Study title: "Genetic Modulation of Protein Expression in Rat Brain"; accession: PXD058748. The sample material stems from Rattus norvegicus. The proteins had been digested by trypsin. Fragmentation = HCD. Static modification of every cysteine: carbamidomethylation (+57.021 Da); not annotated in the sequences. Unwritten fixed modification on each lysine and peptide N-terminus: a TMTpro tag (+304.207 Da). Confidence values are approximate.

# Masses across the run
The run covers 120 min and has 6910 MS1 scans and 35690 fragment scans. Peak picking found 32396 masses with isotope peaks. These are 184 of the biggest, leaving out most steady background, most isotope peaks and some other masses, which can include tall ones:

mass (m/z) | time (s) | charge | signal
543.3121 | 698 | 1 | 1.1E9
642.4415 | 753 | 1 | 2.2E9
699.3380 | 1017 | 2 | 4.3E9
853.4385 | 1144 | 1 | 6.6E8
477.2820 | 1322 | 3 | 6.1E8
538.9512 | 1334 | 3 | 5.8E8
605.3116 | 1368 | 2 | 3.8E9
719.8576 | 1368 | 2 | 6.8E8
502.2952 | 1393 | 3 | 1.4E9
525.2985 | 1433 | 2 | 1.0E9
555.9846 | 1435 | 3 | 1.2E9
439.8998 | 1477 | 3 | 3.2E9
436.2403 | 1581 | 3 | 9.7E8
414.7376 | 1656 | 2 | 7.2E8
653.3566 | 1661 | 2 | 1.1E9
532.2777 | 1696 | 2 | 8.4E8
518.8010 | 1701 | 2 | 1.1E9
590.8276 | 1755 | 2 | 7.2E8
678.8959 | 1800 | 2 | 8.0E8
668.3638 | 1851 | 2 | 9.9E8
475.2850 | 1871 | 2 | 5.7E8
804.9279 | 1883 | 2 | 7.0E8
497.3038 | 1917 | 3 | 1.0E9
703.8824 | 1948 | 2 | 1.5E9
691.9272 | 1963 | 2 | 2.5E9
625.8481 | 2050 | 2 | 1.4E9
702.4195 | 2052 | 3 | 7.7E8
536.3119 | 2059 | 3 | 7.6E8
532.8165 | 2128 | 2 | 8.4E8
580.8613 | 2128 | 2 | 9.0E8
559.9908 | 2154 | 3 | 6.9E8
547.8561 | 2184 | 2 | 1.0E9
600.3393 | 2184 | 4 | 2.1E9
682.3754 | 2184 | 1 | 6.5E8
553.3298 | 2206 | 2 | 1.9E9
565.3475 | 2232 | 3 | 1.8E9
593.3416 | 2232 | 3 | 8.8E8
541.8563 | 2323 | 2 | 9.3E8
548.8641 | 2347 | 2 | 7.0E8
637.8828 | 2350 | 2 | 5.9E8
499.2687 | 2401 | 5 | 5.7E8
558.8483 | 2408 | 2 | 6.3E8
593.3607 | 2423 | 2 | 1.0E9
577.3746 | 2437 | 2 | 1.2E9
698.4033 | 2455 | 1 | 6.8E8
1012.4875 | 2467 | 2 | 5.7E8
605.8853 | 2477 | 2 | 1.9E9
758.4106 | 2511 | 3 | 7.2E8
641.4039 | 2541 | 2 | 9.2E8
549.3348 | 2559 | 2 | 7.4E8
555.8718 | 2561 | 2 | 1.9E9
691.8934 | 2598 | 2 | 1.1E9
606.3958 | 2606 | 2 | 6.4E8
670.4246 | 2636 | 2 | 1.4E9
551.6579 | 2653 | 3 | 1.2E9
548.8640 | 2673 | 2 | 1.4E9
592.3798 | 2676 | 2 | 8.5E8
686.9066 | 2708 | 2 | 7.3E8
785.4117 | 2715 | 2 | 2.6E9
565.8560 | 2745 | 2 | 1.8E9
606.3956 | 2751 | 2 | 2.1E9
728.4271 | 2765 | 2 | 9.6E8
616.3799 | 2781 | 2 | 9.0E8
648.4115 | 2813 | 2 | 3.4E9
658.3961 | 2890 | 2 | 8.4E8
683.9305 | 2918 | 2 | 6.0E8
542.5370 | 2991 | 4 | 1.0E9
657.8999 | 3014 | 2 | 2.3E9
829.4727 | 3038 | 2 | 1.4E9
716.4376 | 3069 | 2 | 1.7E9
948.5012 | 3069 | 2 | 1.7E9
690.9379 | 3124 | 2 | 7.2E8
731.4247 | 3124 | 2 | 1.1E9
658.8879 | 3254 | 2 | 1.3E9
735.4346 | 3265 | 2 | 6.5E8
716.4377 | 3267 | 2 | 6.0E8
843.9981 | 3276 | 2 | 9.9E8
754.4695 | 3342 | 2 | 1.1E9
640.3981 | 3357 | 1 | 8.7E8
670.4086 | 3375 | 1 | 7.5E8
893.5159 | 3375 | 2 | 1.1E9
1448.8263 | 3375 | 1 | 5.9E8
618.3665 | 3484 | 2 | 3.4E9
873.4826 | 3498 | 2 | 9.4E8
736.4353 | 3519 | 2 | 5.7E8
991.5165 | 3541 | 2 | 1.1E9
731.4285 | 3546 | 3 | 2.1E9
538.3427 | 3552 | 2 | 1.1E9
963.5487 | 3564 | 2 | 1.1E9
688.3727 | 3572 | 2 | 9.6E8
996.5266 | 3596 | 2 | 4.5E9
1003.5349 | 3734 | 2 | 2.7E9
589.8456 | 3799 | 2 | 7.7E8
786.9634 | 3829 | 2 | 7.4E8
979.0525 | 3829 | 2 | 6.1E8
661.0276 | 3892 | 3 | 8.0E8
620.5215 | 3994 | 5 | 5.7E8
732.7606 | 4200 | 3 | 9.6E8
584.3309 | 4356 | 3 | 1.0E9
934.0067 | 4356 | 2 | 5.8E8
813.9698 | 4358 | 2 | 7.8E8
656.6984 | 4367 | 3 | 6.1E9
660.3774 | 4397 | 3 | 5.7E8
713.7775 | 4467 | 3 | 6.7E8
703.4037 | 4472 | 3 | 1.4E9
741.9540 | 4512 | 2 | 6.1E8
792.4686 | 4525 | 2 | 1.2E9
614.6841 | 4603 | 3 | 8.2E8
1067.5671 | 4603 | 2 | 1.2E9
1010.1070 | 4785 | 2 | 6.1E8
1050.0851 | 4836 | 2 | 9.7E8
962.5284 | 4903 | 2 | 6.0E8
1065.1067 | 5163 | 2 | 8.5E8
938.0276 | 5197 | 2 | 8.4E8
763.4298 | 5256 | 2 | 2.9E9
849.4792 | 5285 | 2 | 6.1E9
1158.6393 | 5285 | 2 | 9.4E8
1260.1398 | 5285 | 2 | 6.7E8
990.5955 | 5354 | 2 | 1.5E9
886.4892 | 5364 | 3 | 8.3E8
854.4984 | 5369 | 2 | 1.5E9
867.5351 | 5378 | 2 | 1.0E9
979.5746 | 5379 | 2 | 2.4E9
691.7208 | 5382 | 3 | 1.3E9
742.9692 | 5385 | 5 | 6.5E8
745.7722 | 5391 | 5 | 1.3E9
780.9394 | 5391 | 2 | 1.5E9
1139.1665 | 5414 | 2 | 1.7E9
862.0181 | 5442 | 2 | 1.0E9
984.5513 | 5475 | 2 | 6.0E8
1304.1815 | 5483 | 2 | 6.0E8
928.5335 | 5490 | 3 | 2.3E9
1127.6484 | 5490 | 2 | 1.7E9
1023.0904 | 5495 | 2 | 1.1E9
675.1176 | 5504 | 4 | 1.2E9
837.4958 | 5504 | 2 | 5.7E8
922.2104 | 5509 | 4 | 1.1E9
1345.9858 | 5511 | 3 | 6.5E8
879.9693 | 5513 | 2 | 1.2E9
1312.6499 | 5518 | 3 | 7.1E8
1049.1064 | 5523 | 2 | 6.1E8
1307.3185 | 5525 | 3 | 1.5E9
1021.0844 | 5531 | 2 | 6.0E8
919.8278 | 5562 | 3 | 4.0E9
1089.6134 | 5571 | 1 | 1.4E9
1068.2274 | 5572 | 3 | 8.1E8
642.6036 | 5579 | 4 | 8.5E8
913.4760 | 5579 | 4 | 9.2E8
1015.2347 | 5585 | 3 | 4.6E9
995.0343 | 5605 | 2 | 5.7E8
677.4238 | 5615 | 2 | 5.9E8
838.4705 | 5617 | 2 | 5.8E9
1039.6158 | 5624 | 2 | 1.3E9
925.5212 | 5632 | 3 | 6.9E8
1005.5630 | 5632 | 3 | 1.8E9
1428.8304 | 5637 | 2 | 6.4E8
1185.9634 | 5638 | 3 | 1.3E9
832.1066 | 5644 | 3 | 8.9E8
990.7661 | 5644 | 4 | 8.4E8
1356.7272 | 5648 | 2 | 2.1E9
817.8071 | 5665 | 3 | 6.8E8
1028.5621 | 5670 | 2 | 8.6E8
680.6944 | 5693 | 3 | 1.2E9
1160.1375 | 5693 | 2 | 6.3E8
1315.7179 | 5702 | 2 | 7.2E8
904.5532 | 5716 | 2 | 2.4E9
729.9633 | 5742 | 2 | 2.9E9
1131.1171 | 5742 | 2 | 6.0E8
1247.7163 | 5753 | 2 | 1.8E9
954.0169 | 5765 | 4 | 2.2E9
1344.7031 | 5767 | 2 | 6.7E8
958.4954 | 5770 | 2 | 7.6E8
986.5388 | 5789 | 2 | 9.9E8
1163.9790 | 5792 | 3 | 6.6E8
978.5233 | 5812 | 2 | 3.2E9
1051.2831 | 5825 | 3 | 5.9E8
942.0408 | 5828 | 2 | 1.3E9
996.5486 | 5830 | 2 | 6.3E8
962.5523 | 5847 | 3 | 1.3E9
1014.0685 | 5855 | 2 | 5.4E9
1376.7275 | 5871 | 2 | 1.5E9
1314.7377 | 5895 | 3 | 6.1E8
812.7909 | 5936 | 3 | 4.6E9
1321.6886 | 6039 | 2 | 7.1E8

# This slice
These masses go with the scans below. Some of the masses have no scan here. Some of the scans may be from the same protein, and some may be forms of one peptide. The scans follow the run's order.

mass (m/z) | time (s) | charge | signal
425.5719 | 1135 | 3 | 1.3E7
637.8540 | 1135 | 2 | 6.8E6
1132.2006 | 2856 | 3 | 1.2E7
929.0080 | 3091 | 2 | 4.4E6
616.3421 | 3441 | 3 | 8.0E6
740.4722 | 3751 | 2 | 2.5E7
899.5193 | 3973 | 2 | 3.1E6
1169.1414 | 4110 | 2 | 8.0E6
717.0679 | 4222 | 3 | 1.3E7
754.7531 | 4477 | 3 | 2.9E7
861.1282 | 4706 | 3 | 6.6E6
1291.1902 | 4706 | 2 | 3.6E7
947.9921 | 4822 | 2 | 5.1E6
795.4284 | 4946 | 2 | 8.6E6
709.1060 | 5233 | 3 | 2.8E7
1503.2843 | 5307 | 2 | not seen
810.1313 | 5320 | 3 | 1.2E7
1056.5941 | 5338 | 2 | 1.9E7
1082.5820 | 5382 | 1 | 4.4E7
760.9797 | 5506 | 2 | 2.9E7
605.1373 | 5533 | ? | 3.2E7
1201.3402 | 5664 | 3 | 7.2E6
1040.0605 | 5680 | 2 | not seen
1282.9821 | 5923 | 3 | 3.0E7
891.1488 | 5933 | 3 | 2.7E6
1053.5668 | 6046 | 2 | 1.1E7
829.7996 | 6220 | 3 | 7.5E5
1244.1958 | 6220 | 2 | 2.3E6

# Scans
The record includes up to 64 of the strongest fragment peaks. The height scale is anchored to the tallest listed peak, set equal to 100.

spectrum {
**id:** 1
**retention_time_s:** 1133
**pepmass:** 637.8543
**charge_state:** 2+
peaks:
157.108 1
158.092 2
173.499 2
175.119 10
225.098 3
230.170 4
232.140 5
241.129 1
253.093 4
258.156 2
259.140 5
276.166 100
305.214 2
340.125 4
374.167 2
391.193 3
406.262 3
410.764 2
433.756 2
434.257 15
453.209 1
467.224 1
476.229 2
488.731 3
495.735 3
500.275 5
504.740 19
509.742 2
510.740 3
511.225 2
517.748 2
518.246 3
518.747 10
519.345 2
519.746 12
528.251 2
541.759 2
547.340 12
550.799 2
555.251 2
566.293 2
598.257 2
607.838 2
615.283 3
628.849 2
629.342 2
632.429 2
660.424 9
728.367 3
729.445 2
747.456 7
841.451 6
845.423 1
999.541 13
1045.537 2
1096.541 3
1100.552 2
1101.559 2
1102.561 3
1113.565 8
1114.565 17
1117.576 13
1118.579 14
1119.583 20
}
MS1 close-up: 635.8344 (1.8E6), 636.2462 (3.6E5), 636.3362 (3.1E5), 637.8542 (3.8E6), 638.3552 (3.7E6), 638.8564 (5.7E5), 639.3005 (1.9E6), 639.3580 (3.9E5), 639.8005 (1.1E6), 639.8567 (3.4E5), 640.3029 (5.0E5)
Peaks accounted for:
- y2, 276.17
- b1, 434.26
- b6, 999.54
- b2, 547.34
- y1, 175.12
- b3, 660.42
- b4, 747.46
- y7, 841.45
- b6 2+, 500.28
- y2-NH3, 259.14
- int(HD), 253.09
- int(SHD), 340.13
- y3, 391.19
- a1, 406.26
- y5, 615.28
- int(SH), 225.10
- y6, 728.37
- cleaved tag, 305.21
- prec-H2O 2+, 628.85
- y4-NH3, 511.23
- a2, 519.35
- prec-NH3 2+, 629.34
- y2-H2O, 258.16
- y4, 528.25
- y5-NH3, 598.26
- y1-NH3, 158.09
- b4-H2O, 729.45
- y3-NH3, 374.17
- a3, 632.43
- b7 2+, 550.80
- b5-H2O 2+, 433.76
- y1-H2O, 157.11
- int(ISHD), 453.21
Hits:
1. EIISHDTR: near certain
From: NADH-cytochrome b5 reductase 3 (Cyb5r3, P20070)

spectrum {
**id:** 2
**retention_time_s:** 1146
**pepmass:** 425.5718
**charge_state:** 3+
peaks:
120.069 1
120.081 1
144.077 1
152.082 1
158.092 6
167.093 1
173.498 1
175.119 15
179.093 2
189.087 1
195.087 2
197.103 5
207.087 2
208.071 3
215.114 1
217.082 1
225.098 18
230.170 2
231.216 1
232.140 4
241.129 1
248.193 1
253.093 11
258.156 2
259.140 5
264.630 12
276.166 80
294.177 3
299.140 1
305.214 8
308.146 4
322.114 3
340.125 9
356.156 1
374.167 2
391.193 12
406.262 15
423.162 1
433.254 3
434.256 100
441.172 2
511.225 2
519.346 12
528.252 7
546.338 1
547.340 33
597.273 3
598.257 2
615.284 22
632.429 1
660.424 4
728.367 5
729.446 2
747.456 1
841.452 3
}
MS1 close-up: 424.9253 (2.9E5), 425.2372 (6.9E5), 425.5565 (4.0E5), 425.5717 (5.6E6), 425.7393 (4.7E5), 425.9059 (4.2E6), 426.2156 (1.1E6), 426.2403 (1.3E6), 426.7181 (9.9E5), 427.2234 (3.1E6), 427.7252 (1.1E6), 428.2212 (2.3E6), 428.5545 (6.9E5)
Same neutral mass as scan 1, at another charge and at about the same time. Shared peaks include scan 1's b4, y1, y2, y3, y4, y5, y6 and y7.
Peaks accounted for:
- b1, 434.26
- y2, 276.17
- b2, 547.34
- y5, 615.28
- int(SH), 225.10
- a1, 406.26
- y1, 175.12
- a2, 519.35
- y3, 391.19
- y4 2+, 264.63
- int(HD), 253.09
- int(SHD), 340.13
- cleaved tag, 305.21
- y4, 528.25
- y1-NH3, 158.09
- y6, 728.37
- y2-NH3, 259.14
- int(SH-CO), 197.10
- b3, 660.42
- y5 2+, 308.15
- y5-H2O, 597.27
- int(SHD-H2O), 322.11
- y7, 841.45
- y3-NH3, 374.17
- y2-H2O, 258.16
- int(SH-H2O), 207.09
- y4-NH3, 511.23
- y5-NH3, 598.26
- int(SHDT), 441.17
- b4-H2O, 729.45
- int(DT), 217.08
- b4, 747.46
- a3, 632.43
- int(DT-CO), 189.09
- y5-H2O 2+, 299.14
Hits:
1. EIISHDTR: near certain
From: NADH-cytochrome b5 reductase 3 (Cyb5r3, P20070)

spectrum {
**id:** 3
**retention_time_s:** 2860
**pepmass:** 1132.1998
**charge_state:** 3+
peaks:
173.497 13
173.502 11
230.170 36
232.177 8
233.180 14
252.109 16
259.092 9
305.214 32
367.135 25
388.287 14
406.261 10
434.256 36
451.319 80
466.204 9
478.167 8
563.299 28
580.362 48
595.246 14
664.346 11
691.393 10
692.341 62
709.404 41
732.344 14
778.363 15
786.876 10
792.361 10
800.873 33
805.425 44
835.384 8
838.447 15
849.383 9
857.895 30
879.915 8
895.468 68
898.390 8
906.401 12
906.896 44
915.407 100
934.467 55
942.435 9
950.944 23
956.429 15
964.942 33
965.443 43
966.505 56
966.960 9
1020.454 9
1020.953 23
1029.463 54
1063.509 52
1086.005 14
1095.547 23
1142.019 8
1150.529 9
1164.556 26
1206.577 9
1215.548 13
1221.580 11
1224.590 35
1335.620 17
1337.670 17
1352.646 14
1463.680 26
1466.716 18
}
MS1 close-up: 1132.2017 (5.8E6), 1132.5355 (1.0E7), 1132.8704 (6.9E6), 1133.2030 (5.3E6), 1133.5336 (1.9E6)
Peaks accounted for:
- b13 2+, 915.41
- y1, 451.32
- y5, 895.47
- b3, 692.34
- y6, 966.51
- b5, 934.47
- b15 2+, 1029.46
- b6, 1063.51
- y2, 580.36
- b13-NH3 2+, 906.90
- b4, 805.43
- b14 2+ isotope, 965.44
- y3, 709.40
- b1, 434.26
- y8, 1224.59
- b14 2+, 964.94
- b11 2+, 800.87
- cleaved tag, 305.21
- b12 2+, 857.90
- b2, 563.30
- b10, 1463.68
- b7, 1164.56
- int(HND), 367.14
- y7, 1095.55
- b15-NH3 2+, 1020.95
- y10, 1466.72
- b9, 1335.62
- y9, 1337.67
- int(HN), 252.11
- b14-NH3 2+, 956.43
- y4, 838.45
- b16 2+, 1086.01
- b13-H2O 2+, 906.40
- b8, 1221.58
- a3, 664.35
- a1, 406.26
- b11-NH3 2+, 792.36
- y3-H2O, 691.39
- int(EE), 259.09
- y8-H2O, 1206.58
- b12-NH3 2+, 849.38
- int(HNDV), 466.20
- b17 2+, 1150.53
- b15-H2O 2+, 1020.45
- b17-NH3 2+, 1142.02
Hits:
1. EEELEETGNQHNDVEIEEAGEEEK: near certain
From: Pinin (Pnn, D3ZAY8)

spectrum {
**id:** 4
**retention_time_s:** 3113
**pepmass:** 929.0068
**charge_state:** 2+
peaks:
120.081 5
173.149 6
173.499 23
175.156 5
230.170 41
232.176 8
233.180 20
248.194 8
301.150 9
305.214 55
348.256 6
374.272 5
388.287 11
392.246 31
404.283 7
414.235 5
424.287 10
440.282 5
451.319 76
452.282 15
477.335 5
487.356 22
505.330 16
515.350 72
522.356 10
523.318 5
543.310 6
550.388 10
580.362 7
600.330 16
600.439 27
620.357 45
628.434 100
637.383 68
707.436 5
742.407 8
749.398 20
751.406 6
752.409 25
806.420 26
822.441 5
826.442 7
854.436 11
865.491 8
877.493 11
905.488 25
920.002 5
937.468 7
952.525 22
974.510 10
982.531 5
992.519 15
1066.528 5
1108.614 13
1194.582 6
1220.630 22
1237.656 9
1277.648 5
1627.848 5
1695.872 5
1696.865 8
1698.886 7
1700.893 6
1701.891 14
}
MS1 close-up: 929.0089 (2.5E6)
Peaks accounted for:
- y1, 451.32
- y3, 637.38
- cleaved tag, 305.21
- b3, 620.36
- b1, 392.25
- b5, 806.42
- y4, 752.41
- b6, 905.49
- y6, 952.53
- b9, 1220.63
- b4, 749.40
- b2, 505.33
- b7, 992.52
- y8, 1108.61
- a6, 877.49
- b7-H2O, 974.51
- y9, 1237.66
- y5, 865.49
- y2, 580.36
- a2, 477.34
- b10, 1277.65
- prec-H2O 2+, 920.00
Hits:
1. SLDEGVSIDGEK: near certain
From: Voltage-dependent R-type calcium channel subunit alpha-1E (Cacna1e, Q07652)

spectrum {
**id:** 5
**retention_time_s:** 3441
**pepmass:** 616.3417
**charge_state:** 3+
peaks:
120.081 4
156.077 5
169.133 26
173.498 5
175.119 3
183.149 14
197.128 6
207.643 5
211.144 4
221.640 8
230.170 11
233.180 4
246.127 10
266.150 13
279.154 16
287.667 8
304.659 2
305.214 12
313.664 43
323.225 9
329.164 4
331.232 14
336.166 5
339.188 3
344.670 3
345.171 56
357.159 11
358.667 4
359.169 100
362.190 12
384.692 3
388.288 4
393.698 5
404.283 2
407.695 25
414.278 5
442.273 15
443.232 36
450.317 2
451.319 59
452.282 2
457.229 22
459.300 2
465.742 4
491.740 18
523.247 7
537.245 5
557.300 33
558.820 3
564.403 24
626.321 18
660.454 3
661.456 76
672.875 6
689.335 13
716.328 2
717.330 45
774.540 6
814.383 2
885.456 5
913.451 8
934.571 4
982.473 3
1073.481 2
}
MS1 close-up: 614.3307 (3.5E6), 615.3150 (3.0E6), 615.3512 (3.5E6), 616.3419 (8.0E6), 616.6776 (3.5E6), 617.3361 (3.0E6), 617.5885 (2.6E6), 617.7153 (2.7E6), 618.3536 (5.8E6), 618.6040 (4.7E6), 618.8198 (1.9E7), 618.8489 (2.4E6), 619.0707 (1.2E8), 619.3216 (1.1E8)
Peaks accounted for:
- b3 2+, 359.17
- y3, 661.46
- y1, 451.32
- b3, 717.33
- b2, 557.30
- int(PV-CO), 169.13
- b4 2+, 407.70
- y2, 564.40
- b5 2+, 457.23
- b2 2+, 279.15
- b1, 442.27
- y3 2+, 331.23
- int(LP-CO), 183.15
- a3, 689.34
- cleaved tag, 305.21
- int(CPV), 357.16
- b1 2+, 221.64
- b5, 913.45
- y4, 774.54
- int(PV), 197.13
- a1, 414.28
- a5, 885.46
- b6 2+, 537.25
- y5, 934.57
- int(LP), 211.14
- b6, 1073.48
- b4, 814.38
Hits:
1. HDCPVCLPLK: near certain
From: Histone lysine acetyltransferase CREBBP (Crebbp, Q6JHU9)

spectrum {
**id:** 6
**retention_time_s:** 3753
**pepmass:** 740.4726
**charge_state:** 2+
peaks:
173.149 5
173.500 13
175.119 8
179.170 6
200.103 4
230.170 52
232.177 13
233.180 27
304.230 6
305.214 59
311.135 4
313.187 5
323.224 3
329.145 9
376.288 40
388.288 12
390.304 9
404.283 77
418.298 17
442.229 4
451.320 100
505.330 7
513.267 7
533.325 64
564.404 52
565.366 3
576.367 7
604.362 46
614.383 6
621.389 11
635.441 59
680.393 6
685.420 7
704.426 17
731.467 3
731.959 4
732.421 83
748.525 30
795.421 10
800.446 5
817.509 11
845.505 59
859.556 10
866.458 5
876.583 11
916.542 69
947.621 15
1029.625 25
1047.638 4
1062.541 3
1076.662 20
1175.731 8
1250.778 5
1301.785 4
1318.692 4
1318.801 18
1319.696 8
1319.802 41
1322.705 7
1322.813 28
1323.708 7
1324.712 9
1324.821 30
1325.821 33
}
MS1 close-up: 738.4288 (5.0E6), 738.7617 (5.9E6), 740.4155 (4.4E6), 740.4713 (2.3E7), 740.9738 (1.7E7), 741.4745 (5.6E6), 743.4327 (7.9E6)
Peaks accounted for:
- y1, 451.32
- b4, 732.42
- b1, 404.28
- b6, 916.54
- b2, 533.33
- cleaved tag, 305.21
- b5, 845.51
- y3, 635.44
- y2, 564.40
- b3, 604.36
- a1, 376.29
- y4, 748.53
- b7, 1029.63
- y7, 1076.66
- a4, 704.43
- y6, 947.62
- y5, 876.58
- a5, 817.51
- y5-NH3, 859.56
- int(EAQ), 329.15
- a2, 505.33
- a3, 576.37
- int(AQL), 313.19
- int(AQ), 200.10
- int(EAQ-H2O), 311.14
- prec-NH3 2+, 731.96
- int(EAQL), 442.23
- prec-H2O 2+, 731.47
Hits:
1. VEAQLALK: near certain
From: Syntaphilin (Snph, B5DF41)
Another precursor seems to contribute: IFDDAYK (2+), giving b2 565.37, y2 614.38, b3 680.39, y3 685.42, b4 795.42, y4 800.45, b5 866.46, y6 1062.54

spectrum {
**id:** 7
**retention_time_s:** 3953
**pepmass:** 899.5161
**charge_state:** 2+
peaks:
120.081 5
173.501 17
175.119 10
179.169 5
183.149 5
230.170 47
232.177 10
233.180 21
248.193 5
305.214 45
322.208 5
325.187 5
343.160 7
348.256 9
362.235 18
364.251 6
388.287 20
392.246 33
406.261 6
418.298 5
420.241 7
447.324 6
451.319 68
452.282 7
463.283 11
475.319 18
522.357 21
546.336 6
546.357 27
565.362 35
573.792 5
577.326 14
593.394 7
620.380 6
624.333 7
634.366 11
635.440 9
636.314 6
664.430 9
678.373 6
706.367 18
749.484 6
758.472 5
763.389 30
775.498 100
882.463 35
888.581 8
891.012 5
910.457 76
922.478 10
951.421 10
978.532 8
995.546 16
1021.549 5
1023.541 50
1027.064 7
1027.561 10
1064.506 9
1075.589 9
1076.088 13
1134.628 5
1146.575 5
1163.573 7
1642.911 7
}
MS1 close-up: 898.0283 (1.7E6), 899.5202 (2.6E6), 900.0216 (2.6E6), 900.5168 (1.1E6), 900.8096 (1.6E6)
Peaks accounted for:
- y4, 775.50
- b6, 910.46
- y1, 451.32
- b7, 1023.54
- cleaved tag, 305.21
- a6, 882.46
- y2, 565.36
- b1, 392.25
- b5, 763.39
- b4, 706.37
- a7, 995.55
- b3, 577.33
- b2, 463.28
- y5, 888.58
- a1, 364.25
- a4, 678.37
- imm. F, 120.08
- int(PIN), 325.19
- prec-NH3 2+, 891.01
- y4-NH3, 758.47
Hits:
1. SANEGFIPINK: near certain
From: Heparan-alpha-glucosaminide N-acetyltransferase (Hgsnat, A0A8I5ZT54)
Another precursor seems to contribute: DTDEADLVLAK (2+), giving y2 522.36, y3 635.44, b3 636.31, b6 951.42, b7 1064.51, b8 1163.57

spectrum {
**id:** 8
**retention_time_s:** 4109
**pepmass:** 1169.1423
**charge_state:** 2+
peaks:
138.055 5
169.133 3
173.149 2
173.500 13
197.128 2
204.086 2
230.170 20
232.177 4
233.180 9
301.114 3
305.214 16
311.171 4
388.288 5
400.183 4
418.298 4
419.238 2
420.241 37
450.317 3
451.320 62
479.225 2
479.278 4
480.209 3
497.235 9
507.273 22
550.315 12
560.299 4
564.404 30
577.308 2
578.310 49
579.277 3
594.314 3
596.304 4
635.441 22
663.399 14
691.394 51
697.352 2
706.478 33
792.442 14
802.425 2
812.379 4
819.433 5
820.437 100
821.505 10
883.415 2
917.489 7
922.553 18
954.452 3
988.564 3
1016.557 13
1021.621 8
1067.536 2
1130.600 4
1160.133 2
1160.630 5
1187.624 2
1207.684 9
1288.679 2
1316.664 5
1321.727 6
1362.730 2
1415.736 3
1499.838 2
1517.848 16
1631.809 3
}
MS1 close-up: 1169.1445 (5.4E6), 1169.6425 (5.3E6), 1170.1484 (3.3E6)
Peaks accounted for:
- b5, 820.44
- y1, 451.32
- b4, 691.39
- b3, 578.31
- b1, 420.24
- y4, 706.48
- y2, 564.40
- y3, 635.44
- b2, 507.27
- y6, 922.55
- y12, 1517.85
- cleaved tag, 305.21
- a4, 663.40
- a5, 792.44
- b7, 1016.56
- a3, 550.32
- y5, 821.51
- y9, 1207.68
- int(PVNGE), 497.24
- y7, 1021.62
- b6, 917.49
- y10, 1321.73
- prec-NH3 2+, 1160.63
- b10, 1316.66
- a2, 479.28
- int(PVN), 311.17
- b8, 1130.60
- b3-H2O, 560.30
- int(PVNGEV), 596.30
- int(VNGE), 400.18
- a7, 988.56
- b11, 1415.74
- int(NGE), 301.11
- int(PV-CO), 169.13
- b13, 1631.81
- b5-H2O, 802.43
- prec-H2O 2+, 1160.13
- y12-H2O, 1499.84
- b9, 1187.62
- int(PV), 197.13
Hits:
1. DSALEPVNGEVTDAALK: near certain
From: Family with sequence similarity 169, member A (Fam169a, A0A8I6G2A6)

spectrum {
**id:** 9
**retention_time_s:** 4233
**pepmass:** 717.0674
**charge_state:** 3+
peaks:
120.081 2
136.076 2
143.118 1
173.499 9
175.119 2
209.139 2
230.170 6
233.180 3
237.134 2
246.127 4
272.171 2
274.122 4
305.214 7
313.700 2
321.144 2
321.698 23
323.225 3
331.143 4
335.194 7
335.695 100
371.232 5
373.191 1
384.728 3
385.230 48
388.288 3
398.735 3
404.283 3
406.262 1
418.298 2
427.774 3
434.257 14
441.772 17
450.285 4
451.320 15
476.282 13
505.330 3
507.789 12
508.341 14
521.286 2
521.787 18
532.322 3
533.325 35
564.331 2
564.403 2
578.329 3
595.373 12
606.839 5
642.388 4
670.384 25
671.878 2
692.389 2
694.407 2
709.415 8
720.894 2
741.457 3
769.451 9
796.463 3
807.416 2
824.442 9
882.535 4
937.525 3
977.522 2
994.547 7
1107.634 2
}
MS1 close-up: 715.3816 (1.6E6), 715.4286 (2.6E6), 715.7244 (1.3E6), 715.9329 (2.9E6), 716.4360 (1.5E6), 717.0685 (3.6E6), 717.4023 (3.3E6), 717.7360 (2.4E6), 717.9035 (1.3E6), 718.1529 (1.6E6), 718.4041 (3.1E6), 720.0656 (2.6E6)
Peaks accounted for:
- b3 2+, 335.70
- b4 2+, 385.23
- b2, 533.33
- b3, 670.38
- b6 2+, 521.79
- b5 2+, 441.77
- y1, 451.32
- b1, 434.26
- y2, 508.34
- y3, 595.37
- b4, 769.45
- y5, 824.44
- y4, 709.42
- cleaved tag, 305.21
- y7, 994.55
- b8 2+, 606.84
- int(LC-CO), 246.13
- a3, 642.39
- b5, 882.54
- int(LC), 274.12
- int(CLG), 331.14
- a2, 505.33
- y6, 937.53
- b7 2+, 578.33
- a4, 741.46
- y7-NH3, 977.52
- y4-NH3, 692.39
- y5-NH3, 807.42
- b10 2+, 720.89
- y8, 1107.63
- int(VH), 237.13
- int(VH-CO), 209.14
- int(VLC), 373.19
- a1, 406.26
Hits:
1. EVHVLCLGLDNSGK: near certain
From: ADP-ribosylation factor-like protein 6 (Arl6, A0ABK0LT77)

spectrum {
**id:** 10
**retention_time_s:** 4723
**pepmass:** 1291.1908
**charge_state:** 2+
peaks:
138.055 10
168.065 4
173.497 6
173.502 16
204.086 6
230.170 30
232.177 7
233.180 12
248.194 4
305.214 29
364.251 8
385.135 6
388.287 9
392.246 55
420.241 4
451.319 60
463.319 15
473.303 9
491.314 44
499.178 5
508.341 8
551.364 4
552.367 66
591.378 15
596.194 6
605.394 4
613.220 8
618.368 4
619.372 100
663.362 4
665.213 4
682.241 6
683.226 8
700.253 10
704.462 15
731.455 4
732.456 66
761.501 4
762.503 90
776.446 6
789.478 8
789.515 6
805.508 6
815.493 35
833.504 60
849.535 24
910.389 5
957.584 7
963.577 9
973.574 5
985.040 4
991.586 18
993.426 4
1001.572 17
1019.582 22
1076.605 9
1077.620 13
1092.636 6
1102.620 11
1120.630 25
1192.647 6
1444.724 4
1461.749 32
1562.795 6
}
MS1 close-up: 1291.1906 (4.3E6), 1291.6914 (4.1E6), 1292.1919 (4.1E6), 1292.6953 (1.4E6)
Peaks accounted for:
- b3, 619.37
- y4, 762.50
- b4, 732.46
- y2, 552.37
- b5, 833.50
- y1, 451.32
- b1, 392.25
- b2, 491.31
- b5-H2O, 815.49
- y11, 1461.75
- cleaved tag, 305.21
- b7, 1120.63
- y5, 849.54
- b6, 1019.58
- a6, 991.59
- b6-H2O, 1001.57
- a3, 591.38
- a2, 463.32
- a4, 704.46
- y7, 1077.62
- b7-H2O, 1102.62
- b2-H2O, 473.30
- y6, 963.58
- a1, 364.25
- int(PGDDNN), 613.22
- y8, 1192.65
- a5, 805.51
- a7, 1092.64
- int(PGDD), 385.14
- y12, 1562.80
- int(PGDDN), 499.18
- y11-NH3, 1444.72
Hits:
1. SVQLTWTPGDDNNSPITK: near certain
From: Neuronal cell adhesion molecule (Nrcam, P97686)

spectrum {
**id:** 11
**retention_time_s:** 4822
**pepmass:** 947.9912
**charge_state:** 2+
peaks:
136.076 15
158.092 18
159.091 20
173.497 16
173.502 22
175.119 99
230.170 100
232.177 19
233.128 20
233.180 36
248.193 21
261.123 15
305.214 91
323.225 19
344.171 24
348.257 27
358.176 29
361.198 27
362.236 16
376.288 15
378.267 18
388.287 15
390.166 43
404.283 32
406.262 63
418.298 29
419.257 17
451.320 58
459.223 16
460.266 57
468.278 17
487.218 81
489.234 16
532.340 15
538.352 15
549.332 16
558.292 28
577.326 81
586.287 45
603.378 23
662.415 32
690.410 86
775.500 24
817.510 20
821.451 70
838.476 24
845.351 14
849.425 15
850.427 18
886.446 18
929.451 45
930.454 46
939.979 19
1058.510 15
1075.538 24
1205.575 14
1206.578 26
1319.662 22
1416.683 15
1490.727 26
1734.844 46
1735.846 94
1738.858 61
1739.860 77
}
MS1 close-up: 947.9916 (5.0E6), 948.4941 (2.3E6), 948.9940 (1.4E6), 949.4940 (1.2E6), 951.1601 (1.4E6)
Peaks accounted for:
- y1, 175.12
- cleaved tag, 305.21
- b4, 690.41
- int(PPYE), 487.22
- b3, 577.33
- b5, 821.45
- b1, 406.26
- y3, 460.27
- y7-NH3 isotope, 930.45
- y7-NH3, 929.45
- int(PPYEV), 586.29
- int(PYE), 390.17
- a4, 662.42
- int(PPY), 358.18
- y2, 361.20
- y2-NH3, 344.17
- imm. W, 159.09
- a1, 378.27
- y1-NH3, 158.09
- int(PYEV), 489.23
- a3, 549.33
- y6, 849.43
- imm. Y, 136.08
- y9, 1205.58
Hits:
1. TGNLMQPPYEVWR: near certain
From: Syntaxin binding protein 5L (Stxbp5l, D3ZU84)

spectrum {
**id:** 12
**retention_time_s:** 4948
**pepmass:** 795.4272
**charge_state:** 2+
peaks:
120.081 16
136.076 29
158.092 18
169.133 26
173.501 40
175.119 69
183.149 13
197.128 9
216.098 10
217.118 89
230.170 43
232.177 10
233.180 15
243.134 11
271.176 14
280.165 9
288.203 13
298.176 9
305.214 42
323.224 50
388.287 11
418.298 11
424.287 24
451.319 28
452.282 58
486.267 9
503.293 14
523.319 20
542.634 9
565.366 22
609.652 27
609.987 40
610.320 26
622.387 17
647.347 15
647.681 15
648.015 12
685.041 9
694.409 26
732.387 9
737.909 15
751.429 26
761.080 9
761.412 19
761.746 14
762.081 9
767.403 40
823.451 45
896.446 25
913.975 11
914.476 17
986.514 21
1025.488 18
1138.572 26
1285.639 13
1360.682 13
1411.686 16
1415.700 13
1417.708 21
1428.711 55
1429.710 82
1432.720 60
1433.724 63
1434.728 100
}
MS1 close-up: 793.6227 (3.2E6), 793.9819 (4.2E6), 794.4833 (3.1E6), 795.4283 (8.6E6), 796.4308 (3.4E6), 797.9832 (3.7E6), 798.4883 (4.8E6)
Peaks accounted for:
- y1, 175.12
- b1, 452.28
- b4, 823.45
- cleaved tag, 305.21
- y6, 767.40
- imm. Y, 136.08
- b3, 694.41
- y9, 1138.57
- y7, 896.45
- a1, 424.29
- b2, 565.37
- b5, 986.51
- y8, 1025.49
- y1-NH3, 158.09
- imm. F, 120.08
- y4, 503.29
- y2-NH3, 271.18
- y2, 288.20
- y4-NH3, 486.27
Hits:
1. FLEEYTSQLR: near certain
From: WASH complex subunit 4 (Washc4, A0ABK0LHS6)

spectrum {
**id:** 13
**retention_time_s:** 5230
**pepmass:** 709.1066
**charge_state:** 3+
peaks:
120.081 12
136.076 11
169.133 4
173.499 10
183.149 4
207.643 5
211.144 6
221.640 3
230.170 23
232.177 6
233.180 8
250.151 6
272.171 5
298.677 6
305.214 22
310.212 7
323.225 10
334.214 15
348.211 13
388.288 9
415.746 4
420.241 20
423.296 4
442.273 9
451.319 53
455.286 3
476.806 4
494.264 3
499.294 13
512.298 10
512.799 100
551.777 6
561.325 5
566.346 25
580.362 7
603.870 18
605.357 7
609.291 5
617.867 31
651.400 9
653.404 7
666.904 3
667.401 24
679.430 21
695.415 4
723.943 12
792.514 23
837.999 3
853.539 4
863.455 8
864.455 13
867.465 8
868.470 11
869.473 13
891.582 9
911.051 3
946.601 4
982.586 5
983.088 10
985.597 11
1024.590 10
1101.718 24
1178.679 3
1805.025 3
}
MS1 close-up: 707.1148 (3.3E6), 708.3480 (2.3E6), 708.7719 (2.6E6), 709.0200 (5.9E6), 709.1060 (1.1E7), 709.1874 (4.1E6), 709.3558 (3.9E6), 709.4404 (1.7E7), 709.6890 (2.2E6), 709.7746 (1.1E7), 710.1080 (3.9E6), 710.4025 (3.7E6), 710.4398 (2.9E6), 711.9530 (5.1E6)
Peaks accounted for:
- b4 2+, 512.80
- y1, 451.32
- b6 2+, 617.87
- y2, 566.35
- y7, 1101.72
- b7 2+, 667.40
- y4, 792.51
- cleaved tag, 305.21
- y3, 679.43
- b1, 420.24
- b8 2+, 723.94
- b4, 1024.59
- y5, 891.58
- int(PLV), 310.21
- int(GKD), 605.36
- int(PL), 211.14
- b5 2+, 561.33
- int(PLVL), 423.30
- int(PL-CO), 183.15
- y10 2+, 853.54
- b3 2+, 455.29
- b10 2+, 838.00
Hits:
1. DGKDPLVLLDK: near certain
From: Reticulon-3 (Rtn3, Q6RJR6)

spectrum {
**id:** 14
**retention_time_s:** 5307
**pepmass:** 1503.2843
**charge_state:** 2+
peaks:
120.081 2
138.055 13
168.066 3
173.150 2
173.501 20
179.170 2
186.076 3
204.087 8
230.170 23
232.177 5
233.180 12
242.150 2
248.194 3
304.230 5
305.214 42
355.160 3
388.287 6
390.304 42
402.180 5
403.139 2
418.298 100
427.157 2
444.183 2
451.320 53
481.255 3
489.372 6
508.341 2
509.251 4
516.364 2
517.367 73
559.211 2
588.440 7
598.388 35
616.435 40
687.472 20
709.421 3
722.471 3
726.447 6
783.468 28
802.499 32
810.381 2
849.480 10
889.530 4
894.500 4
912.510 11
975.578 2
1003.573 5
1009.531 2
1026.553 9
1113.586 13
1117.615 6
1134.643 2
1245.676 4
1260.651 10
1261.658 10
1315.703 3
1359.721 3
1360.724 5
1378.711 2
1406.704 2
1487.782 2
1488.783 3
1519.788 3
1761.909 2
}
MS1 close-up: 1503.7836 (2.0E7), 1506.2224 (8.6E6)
Peaks accounted for:
- b1, 418.30
- b2, 517.37
- y1, 451.32
- cleaved tag, 305.21
- a1, 390.30
- b3, 616.44
- y2, 598.39
- b5, 802.50
- y4, 783.47
- b4, 687.47
- y7, 1113.59
- y5, 912.51
- y8 isotope, 1261.66
- y8, 1260.65
- y6, 1026.55
- a3, 588.44
- y3, 726.45
- a2, 489.37
- b8, 1117.62
- int(QCI), 402.18
- b7, 1003.57
- y9 isotope, 1360.72
- y5-H2O, 894.50
- b9, 1245.68
- b6, 889.53
- y10 isotope, 1488.78
- y9, 1359.72
- y3-NH3, 709.42
- a7, 975.58
- int(NQC), 403.14
- int(SNNQ), 444.18
- int(IQ), 242.15
- imm. F, 120.08
- y6-NH3, 1009.53
- y10, 1487.78
Hits:
1. IVVADSNNQCIQVFSNEGQFK: near certain
From: Tripartite motif-containing protein 3 (Trim3, O70277)

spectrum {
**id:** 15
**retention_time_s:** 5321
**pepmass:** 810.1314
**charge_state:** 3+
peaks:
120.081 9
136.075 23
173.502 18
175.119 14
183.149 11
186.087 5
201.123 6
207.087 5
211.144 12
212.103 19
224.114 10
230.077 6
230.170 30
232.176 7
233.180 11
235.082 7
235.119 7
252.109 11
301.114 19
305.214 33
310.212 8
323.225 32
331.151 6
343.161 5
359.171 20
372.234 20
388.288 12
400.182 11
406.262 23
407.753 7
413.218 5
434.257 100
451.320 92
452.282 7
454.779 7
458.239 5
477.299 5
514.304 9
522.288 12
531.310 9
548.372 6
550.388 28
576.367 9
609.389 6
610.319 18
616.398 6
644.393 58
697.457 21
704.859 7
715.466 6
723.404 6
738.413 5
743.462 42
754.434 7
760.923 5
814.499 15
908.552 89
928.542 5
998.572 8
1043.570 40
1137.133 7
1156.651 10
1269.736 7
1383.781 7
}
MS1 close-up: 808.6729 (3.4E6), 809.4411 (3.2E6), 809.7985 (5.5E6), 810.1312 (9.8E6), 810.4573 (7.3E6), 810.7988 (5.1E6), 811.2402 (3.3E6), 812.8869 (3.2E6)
Peaks accounted for:
- b1, 434.26
- y1, 451.32
- y5, 908.55
- b3, 644.39
- b4, 743.46
- b7, 1043.57
- cleaved tag, 305.21
- y2, 550.39
- a1, 406.26
- y3, 697.46
- int(PNF), 359.17
- int(PN), 212.10
- int(AND), 301.11
- int(PLVAND), 610.32
- b5, 814.50
- int(PL), 211.14
- int(PL-CO), 183.15
- int(VAND), 400.18
- int(NH), 252.11
- b8, 1156.65
- int(NH-CO), 224.11
- b2, 531.31
- imm. F, 120.08
- int(PLV), 310.21
- b10, 1383.78
- y5 2+, 454.78
- int(HP), 235.12
- b9, 1269.74
- a3, 616.40
- a4, 715.47
- int(ND), 230.08
- int(AN), 186.09
- b11 2+, 760.92
- b6, 928.54
- int(NDI), 343.16
- int(PNFV), 458.24
Hits:
1. EPLVANDILNHPNFVK: near certain
From: VWFA and cache domain-containing protein 1 (Cachd1, A0A8I6A388)

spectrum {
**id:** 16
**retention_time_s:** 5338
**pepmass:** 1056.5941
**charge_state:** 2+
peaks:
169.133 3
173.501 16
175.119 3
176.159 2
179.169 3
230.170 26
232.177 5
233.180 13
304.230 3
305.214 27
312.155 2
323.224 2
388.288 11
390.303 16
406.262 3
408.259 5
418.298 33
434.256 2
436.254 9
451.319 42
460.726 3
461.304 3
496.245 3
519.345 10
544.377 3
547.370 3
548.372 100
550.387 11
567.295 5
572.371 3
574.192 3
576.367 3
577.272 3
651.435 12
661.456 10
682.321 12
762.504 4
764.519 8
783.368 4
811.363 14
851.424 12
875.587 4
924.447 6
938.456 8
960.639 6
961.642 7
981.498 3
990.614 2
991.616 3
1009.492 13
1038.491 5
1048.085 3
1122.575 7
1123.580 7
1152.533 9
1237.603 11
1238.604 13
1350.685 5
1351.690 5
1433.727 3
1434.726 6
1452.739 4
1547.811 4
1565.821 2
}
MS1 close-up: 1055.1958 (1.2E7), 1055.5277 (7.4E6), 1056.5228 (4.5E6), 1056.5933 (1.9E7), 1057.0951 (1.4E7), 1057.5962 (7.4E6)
Peaks accounted for:
- y2, 548.37
- y1, 451.32
- b1, 418.30
- cleaved tag, 305.21
- a1, 390.30
- b7, 1009.49
- b9 isotope, 1238.60
- b5, 851.42
- b9, 1237.60
- y3, 661.46
- b2, 519.35
- b6, 938.46
- b8 isotope, 1123.58
- b8, 1122.58
- b10 isotope, 1351.69
- b10, 1350.69
- y4, 762.50
- y5, 875.59
- b3, 576.37
- a7, 981.50
- y6 isotope, 991.62
- prec-NH3 2+, 1048.09
- b11-H2O, 1433.73
- y6, 990.61
Hits:
1. ITGCDSAIDLTLPK: near certain
From: Sec1 family domain containing 2 (Scfd2, Q5U2R9)

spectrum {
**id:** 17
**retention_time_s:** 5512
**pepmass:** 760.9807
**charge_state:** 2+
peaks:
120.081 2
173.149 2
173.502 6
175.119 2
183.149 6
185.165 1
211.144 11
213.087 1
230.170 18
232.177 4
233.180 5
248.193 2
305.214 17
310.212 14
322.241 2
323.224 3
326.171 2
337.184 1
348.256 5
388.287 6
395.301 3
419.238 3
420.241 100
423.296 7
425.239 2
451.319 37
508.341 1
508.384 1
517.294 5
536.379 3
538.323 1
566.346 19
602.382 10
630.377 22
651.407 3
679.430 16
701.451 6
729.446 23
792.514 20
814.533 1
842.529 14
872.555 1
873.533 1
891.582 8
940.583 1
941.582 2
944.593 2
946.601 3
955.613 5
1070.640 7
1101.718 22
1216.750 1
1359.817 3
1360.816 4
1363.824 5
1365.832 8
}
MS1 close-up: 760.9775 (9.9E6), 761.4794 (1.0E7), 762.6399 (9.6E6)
Relative to scan 13, the neutral mass is about 604.35 Da lighter. Recurring here: that scan's b1, y1, y2, y3, y4, y5 and y7.
Peaks accounted for:
- b1, 420.24
- y1, 451.32
- b4, 729.45
- b3, 630.38
- y7, 1101.72
- y4, 792.51
- y2, 566.35
- cleaved tag, 305.21
- y3, 679.43
- int(PLV), 310.21
- b5, 842.53
- int(PL), 211.14
- a3, 602.38
- y5, 891.58
- int(PLVL), 423.30
- b7, 1070.64
- int(PL-CO), 183.15
- a4, 701.45
- b2, 517.29
- b6, 955.61
- int(PLVLLD), 651.41
- int(PLVLL), 536.38
- a5, 814.53
Hits:
1. DPLVLLDK: near certain
From: Reticulon-3 (Rtn3, Q6RJR6)

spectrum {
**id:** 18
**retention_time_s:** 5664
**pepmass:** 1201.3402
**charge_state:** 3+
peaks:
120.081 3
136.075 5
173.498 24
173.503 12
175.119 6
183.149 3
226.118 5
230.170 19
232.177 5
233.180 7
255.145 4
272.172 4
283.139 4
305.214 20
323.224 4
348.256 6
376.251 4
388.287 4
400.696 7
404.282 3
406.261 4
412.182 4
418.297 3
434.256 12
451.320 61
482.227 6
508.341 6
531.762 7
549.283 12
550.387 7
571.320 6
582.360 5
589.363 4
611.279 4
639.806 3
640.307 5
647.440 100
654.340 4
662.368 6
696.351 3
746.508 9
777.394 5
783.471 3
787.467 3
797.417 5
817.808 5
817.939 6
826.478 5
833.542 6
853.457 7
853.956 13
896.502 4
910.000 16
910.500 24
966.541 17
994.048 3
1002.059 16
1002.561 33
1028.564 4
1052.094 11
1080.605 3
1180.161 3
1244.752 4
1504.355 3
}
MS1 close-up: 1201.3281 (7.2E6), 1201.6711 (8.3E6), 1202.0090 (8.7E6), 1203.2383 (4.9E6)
Peaks accounted for:
- y3, 647.44
- y1, 451.32
- b15 2+ isotope, 1002.56
- b13 2+ isotope, 910.50
- cleaved tag, 305.21
- b14 2+, 966.54
- b15 2+, 1002.06
- b13 2+, 910.00
- b12 2+ isotope, 853.96
- b1, 434.26
- b2, 549.28
- y4, 746.51
- y2, 550.39
- b12 2+, 853.46
- b11 2+, 817.94
- y5, 833.54
- int(PGA), 226.12
- imm. Y, 136.08
- b4, 777.39
- a1, 406.26
- int(GPGA), 283.14
- int(PGAGE), 412.18
Hits:
1. EDVEYRPLTLNALLAVGPGAGEAQSVPVK: very likely
From: Plexin-B1 (Plxnb1, D3ZDX5)

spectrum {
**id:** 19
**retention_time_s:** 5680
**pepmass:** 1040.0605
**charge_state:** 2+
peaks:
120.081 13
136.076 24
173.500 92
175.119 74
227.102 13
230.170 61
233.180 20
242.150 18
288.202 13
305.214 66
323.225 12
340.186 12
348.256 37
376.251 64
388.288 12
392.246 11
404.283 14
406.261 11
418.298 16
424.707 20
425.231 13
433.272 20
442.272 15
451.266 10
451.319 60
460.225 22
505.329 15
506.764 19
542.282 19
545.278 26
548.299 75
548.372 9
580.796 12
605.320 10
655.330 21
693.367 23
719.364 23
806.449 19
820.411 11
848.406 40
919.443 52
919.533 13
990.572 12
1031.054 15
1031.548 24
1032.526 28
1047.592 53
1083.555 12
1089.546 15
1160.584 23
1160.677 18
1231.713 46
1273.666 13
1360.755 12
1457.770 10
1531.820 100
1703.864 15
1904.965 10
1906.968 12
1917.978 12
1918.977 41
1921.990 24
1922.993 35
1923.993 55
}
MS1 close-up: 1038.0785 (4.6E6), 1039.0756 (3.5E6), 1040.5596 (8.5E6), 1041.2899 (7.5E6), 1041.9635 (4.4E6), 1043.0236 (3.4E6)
Peaks accounted for:
- y14, 1531.82
- b3, 548.30
- y1, 175.12
- cleaved tag, 305.21
- b1, 376.25
- y9, 1047.59
- b7, 919.44
- y11, 1231.71
- b6, 848.41
- a1, 348.26
- b8, 1032.53
- prec-NH3 2+, 1031.55
- imm. Y, 136.08
- b10, 1160.58
- b5, 719.36
- y5, 693.37
- b2, 433.27
- y6, 806.45
- int(IQ), 242.15
- y10, 1160.68
- prec-H2O 2+, 1031.05
- b9, 1089.55
- y16, 1703.86
- y2, 288.20
- y7, 919.53
- b11, 1273.67
- y8, 990.57
- y12, 1360.76
- a6, 820.41
- y3, 451.27
- b4, 605.32
- y13-NH3, 1457.77
Hits:
1. AGDGNEAIGALIQNYIR: near certain
From: Kinesin-like protein KIF21B (Kif21b, F1M5N7)

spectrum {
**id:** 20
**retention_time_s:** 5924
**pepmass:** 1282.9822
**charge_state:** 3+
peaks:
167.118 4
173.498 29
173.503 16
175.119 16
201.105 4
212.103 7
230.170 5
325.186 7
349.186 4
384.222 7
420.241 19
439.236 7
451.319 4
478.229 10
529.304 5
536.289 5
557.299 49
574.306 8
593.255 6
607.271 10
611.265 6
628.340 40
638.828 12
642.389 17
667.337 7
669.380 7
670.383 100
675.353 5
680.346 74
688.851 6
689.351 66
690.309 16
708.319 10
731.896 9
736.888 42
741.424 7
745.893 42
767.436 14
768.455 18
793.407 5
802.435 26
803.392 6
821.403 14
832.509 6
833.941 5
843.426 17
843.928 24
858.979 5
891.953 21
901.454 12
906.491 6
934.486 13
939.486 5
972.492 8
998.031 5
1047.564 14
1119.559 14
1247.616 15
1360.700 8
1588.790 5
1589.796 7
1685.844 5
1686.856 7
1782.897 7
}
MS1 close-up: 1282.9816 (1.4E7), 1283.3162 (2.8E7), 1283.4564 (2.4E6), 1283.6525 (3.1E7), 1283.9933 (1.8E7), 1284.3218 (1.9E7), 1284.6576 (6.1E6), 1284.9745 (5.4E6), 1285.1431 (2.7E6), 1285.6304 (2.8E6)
Peaks accounted for:
- b3, 670.38
- b10-H2O 2+, 680.35
- b10 2+, 689.35
- b2, 557.30
- b11 2+, 745.89
- b11-H2O 2+, 736.89
- y5, 628.34
- b12 2+, 802.44
- y14 2+ isotope, 843.93
- y15 2+, 891.95
- b1, 420.24
- a3, 642.39
- y14 2+, 843.43
- y1, 175.12
- y10, 1247.62
- b4, 767.44
- y9, 1119.56
- b9 2+, 638.83
- y7, 901.45
- int(PPPGEE), 607.27
- int(PPPGE), 478.23
- b8 2+, 574.31
- y8, 972.49
- y11, 1360.70
- int(LPN), 325.19
- b4 2+, 384.22
- int(PN), 212.10
- int(PPMI), 439.24
- y6, 741.42
- y13 isotope, 1589.80
- y14 isotope, 1686.86
- y15, 1782.90
- int(PPGEET), 611.27
- a2, 529.30
- int(PPPMI), 536.29
- y14, 1685.84
- y13, 1588.79
- b13 2+, 858.98
- int(PPPG), 349.19
Hits:
1. DHLPPPGEETLILMCGPPPMIQFACLPNLER: near certain
From: NADH-cytochrome b5 reductase 3 (Cyb5r3, P20070)

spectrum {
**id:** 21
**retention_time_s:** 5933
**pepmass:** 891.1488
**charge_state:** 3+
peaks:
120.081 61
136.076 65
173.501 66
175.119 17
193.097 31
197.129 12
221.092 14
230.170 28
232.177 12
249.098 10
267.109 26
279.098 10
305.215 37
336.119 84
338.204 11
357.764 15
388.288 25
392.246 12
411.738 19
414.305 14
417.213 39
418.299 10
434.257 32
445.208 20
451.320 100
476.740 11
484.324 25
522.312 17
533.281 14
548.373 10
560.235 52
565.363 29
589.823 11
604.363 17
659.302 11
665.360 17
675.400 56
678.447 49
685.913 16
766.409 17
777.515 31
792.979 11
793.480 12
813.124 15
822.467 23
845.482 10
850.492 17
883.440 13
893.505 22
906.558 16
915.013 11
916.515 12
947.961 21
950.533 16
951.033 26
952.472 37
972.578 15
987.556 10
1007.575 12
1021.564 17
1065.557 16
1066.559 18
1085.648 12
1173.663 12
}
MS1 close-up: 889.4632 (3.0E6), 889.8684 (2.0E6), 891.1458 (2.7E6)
Peaks accounted for:
- y1, 451.32
- imm. F, 120.08
- y3, 678.45
- b6, 952.47
- cleaved tag, 305.22
- y4, 777.52
- y2, 565.36
- b14 2+, 947.96
- b7 isotope, 1066.56
- b4, 766.41
- y6 2+, 522.31
- b3, 665.36
- y5, 906.56
- b7, 1065.56
- b13 2+, 883.44
- b1, 392.25
Hits:
1. SCLTGEILSSFEHEVLNK: near certain
From: DNA polymerase alpha subunit B (Pola2, O89043)

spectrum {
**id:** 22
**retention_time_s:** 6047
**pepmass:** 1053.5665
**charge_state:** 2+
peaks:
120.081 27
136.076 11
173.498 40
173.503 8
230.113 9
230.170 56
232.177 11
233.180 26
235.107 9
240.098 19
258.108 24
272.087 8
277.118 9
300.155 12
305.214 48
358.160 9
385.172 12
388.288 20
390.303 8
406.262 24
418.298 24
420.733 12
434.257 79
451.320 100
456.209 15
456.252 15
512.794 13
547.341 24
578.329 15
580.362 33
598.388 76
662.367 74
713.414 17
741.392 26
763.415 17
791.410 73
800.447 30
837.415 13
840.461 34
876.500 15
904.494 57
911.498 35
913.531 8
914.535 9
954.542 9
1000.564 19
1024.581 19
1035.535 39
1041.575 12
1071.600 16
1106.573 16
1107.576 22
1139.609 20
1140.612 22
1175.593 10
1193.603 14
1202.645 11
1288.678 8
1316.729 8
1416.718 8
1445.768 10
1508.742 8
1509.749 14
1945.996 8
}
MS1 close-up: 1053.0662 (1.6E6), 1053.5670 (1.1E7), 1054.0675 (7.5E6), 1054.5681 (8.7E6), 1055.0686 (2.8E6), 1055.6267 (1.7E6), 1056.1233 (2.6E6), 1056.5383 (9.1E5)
Peaks accounted for:
- y1, 451.32
- b1, 434.26
- y2, 598.39
- b3, 662.37
- b4, 791.41
- b5, 904.49
- cleaved tag, 305.21
- b6, 1035.54
- y4, 800.45
- imm. F, 120.08
- a1, 406.26
- b2, 547.34
- b7 isotope, 1107.58
- y6, 1000.56
- a4, 763.42
- y3, 713.41
- b7, 1106.57
- y7, 1071.60
- a5, 876.50
- b11 isotope, 1509.75
- b8, 1193.60
- y8, 1202.65
- b8-H2O, 1175.59
- y5 isotope, 914.54
- int(LDE), 358.16
- y5, 913.53
- b11, 1508.74
- b9-H2O, 1288.68
Hits:
1. ELDELMASLSDFK: near certain
From: Paxillin (Pxn, Q66H76)
Another precursor seems to contribute: LCYVALDFEQEMATAASSSSLEK (3+), giving b2 578.33, y2 580.36, b3 741.39, b4 840.46, b5 911.50, y6 954.54, b6 1024.58, y7 1041.58, b7 1139.61

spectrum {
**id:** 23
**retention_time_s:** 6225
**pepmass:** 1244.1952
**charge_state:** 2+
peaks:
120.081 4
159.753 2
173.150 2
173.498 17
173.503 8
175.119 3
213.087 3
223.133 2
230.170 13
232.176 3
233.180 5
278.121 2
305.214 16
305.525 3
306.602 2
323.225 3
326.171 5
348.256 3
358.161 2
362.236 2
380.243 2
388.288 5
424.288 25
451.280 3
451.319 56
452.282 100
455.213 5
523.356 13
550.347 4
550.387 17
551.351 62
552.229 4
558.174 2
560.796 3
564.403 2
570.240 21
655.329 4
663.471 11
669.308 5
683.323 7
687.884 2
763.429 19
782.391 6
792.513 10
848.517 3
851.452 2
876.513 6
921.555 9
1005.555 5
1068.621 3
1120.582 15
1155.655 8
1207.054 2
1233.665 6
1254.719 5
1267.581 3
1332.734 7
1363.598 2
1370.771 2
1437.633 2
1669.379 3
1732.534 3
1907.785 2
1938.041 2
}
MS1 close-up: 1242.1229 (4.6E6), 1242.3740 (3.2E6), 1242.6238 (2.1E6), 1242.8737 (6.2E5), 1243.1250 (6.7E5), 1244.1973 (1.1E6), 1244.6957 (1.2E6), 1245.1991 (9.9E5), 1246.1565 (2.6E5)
Peaks accounted for:
- b1, 452.28
- b2, 551.35
- y1, 451.32
- a1, 424.29
- int(PDLED), 570.24
- b4, 763.43
- y2, 550.39
- cleaved tag, 305.21
- b7, 1120.58
- a2, 523.36
- y3, 663.47
- y4, 792.51
- y5, 921.56
- y7, 1155.66
- b9, 1332.73
- int(PDLEDI), 683.32
- b8, 1233.67
- b5, 876.51
- int(PDL), 326.17
- b6, 1005.56
- int(PDLE), 455.21
- y8, 1254.72
- imm. F, 120.08
- y6, 1068.62
- a5, 848.52
- int(PD), 213.09
- int(DLE), 358.16
Hits:
1. FVPDLEDIVSFEELVK: near certain
From: WASH complex subunit 4 (Washc4, A0ABK0LHS6)

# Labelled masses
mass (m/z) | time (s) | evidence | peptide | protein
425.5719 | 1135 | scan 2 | EIISHDTR | Cyb5r3
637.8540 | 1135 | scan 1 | EIISHDTR | Cyb5r3
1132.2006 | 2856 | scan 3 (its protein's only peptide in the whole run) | EEELEETGNQHNDVEIEEAGEEEK | Pnn (rests on one peptide)
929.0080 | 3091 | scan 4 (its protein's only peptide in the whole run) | SLDEGVSIDGEK | Cacna1e (rests on one peptide)
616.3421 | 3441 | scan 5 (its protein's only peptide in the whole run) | HDCPVCLPLK | Crebbp (rests on one peptide)
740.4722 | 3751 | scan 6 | VEAQLALK | Snph
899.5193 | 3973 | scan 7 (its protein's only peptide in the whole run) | SANEGFIPINK | Hgsnat (rests on one peptide)
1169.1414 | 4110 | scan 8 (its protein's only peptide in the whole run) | DSALEPVNGEVTDAALK | Fam169a (rests on one peptide)
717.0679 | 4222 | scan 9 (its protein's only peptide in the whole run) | EVHVLCLGLDNSGK | Arl6 (rests on one peptide)
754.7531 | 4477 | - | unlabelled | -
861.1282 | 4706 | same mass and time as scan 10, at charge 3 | SVQLTWTPGDDNNSPITK | Nrcam
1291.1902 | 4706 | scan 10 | SVQLTWTPGDDNNSPITK | Nrcam
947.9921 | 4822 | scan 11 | TGNLMQPPYEVWR | Stxbp5l
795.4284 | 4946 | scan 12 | FLEEYTSQLR | Washc4
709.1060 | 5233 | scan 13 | DGKDPLVLLDK | Rtn3
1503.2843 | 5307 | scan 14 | IVVADSNNQCIQVFSNEGQFK | Trim3
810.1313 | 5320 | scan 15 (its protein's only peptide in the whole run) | EPLVANDILNHPNFVK | Cachd1 (rests on one peptide)
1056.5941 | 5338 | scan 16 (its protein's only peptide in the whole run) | ITGCDSAIDLTLPK | Scfd2 (rests on one peptide)
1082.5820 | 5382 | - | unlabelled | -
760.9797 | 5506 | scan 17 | DPLVLLDK | Rtn3
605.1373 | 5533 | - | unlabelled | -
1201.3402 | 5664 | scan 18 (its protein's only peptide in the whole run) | EDVEYRPLTLNALLAVGPGAGEAQSVPVK | Plxnb1 (rests on one peptide)
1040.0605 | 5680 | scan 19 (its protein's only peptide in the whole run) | AGDGNEAIGALIQNYIR | Kif21b (rests on one peptide)
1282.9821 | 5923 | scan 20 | DHLPPPGEETLILMCGPPPMIQFACLPNLER | Cyb5r3
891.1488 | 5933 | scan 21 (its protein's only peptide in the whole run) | SCLTGEILSSFEHEVLNK | Pola2 (rests on one peptide)
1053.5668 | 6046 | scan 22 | ELDELMASLSDFK | Pxn
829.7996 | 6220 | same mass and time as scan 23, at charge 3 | FVPDLEDIVSFEELVK | Washc4
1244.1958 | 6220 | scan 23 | FVPDLEDIVSFEELVK | Washc4

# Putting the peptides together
- Scans 1, 2 and 20: 2 peptides of NADH-cytochrome b5 reductase 3 (Cyb5r3, P20070). These scans cover residues 51-58 and 260-290 of its 301 residues.
- Scans 12 and 23: 2 peptides of WASH complex subunit 4 (Washc4, A0ABK0LHS6). These scans cover residues 34-43 and 943-958 of its 1188 residues.
- Scans 13 and 17: 2 peptides of Reticulon-3 (Rtn3, Q6RJR6). These scans cover residues 96-106 of its 940 residues.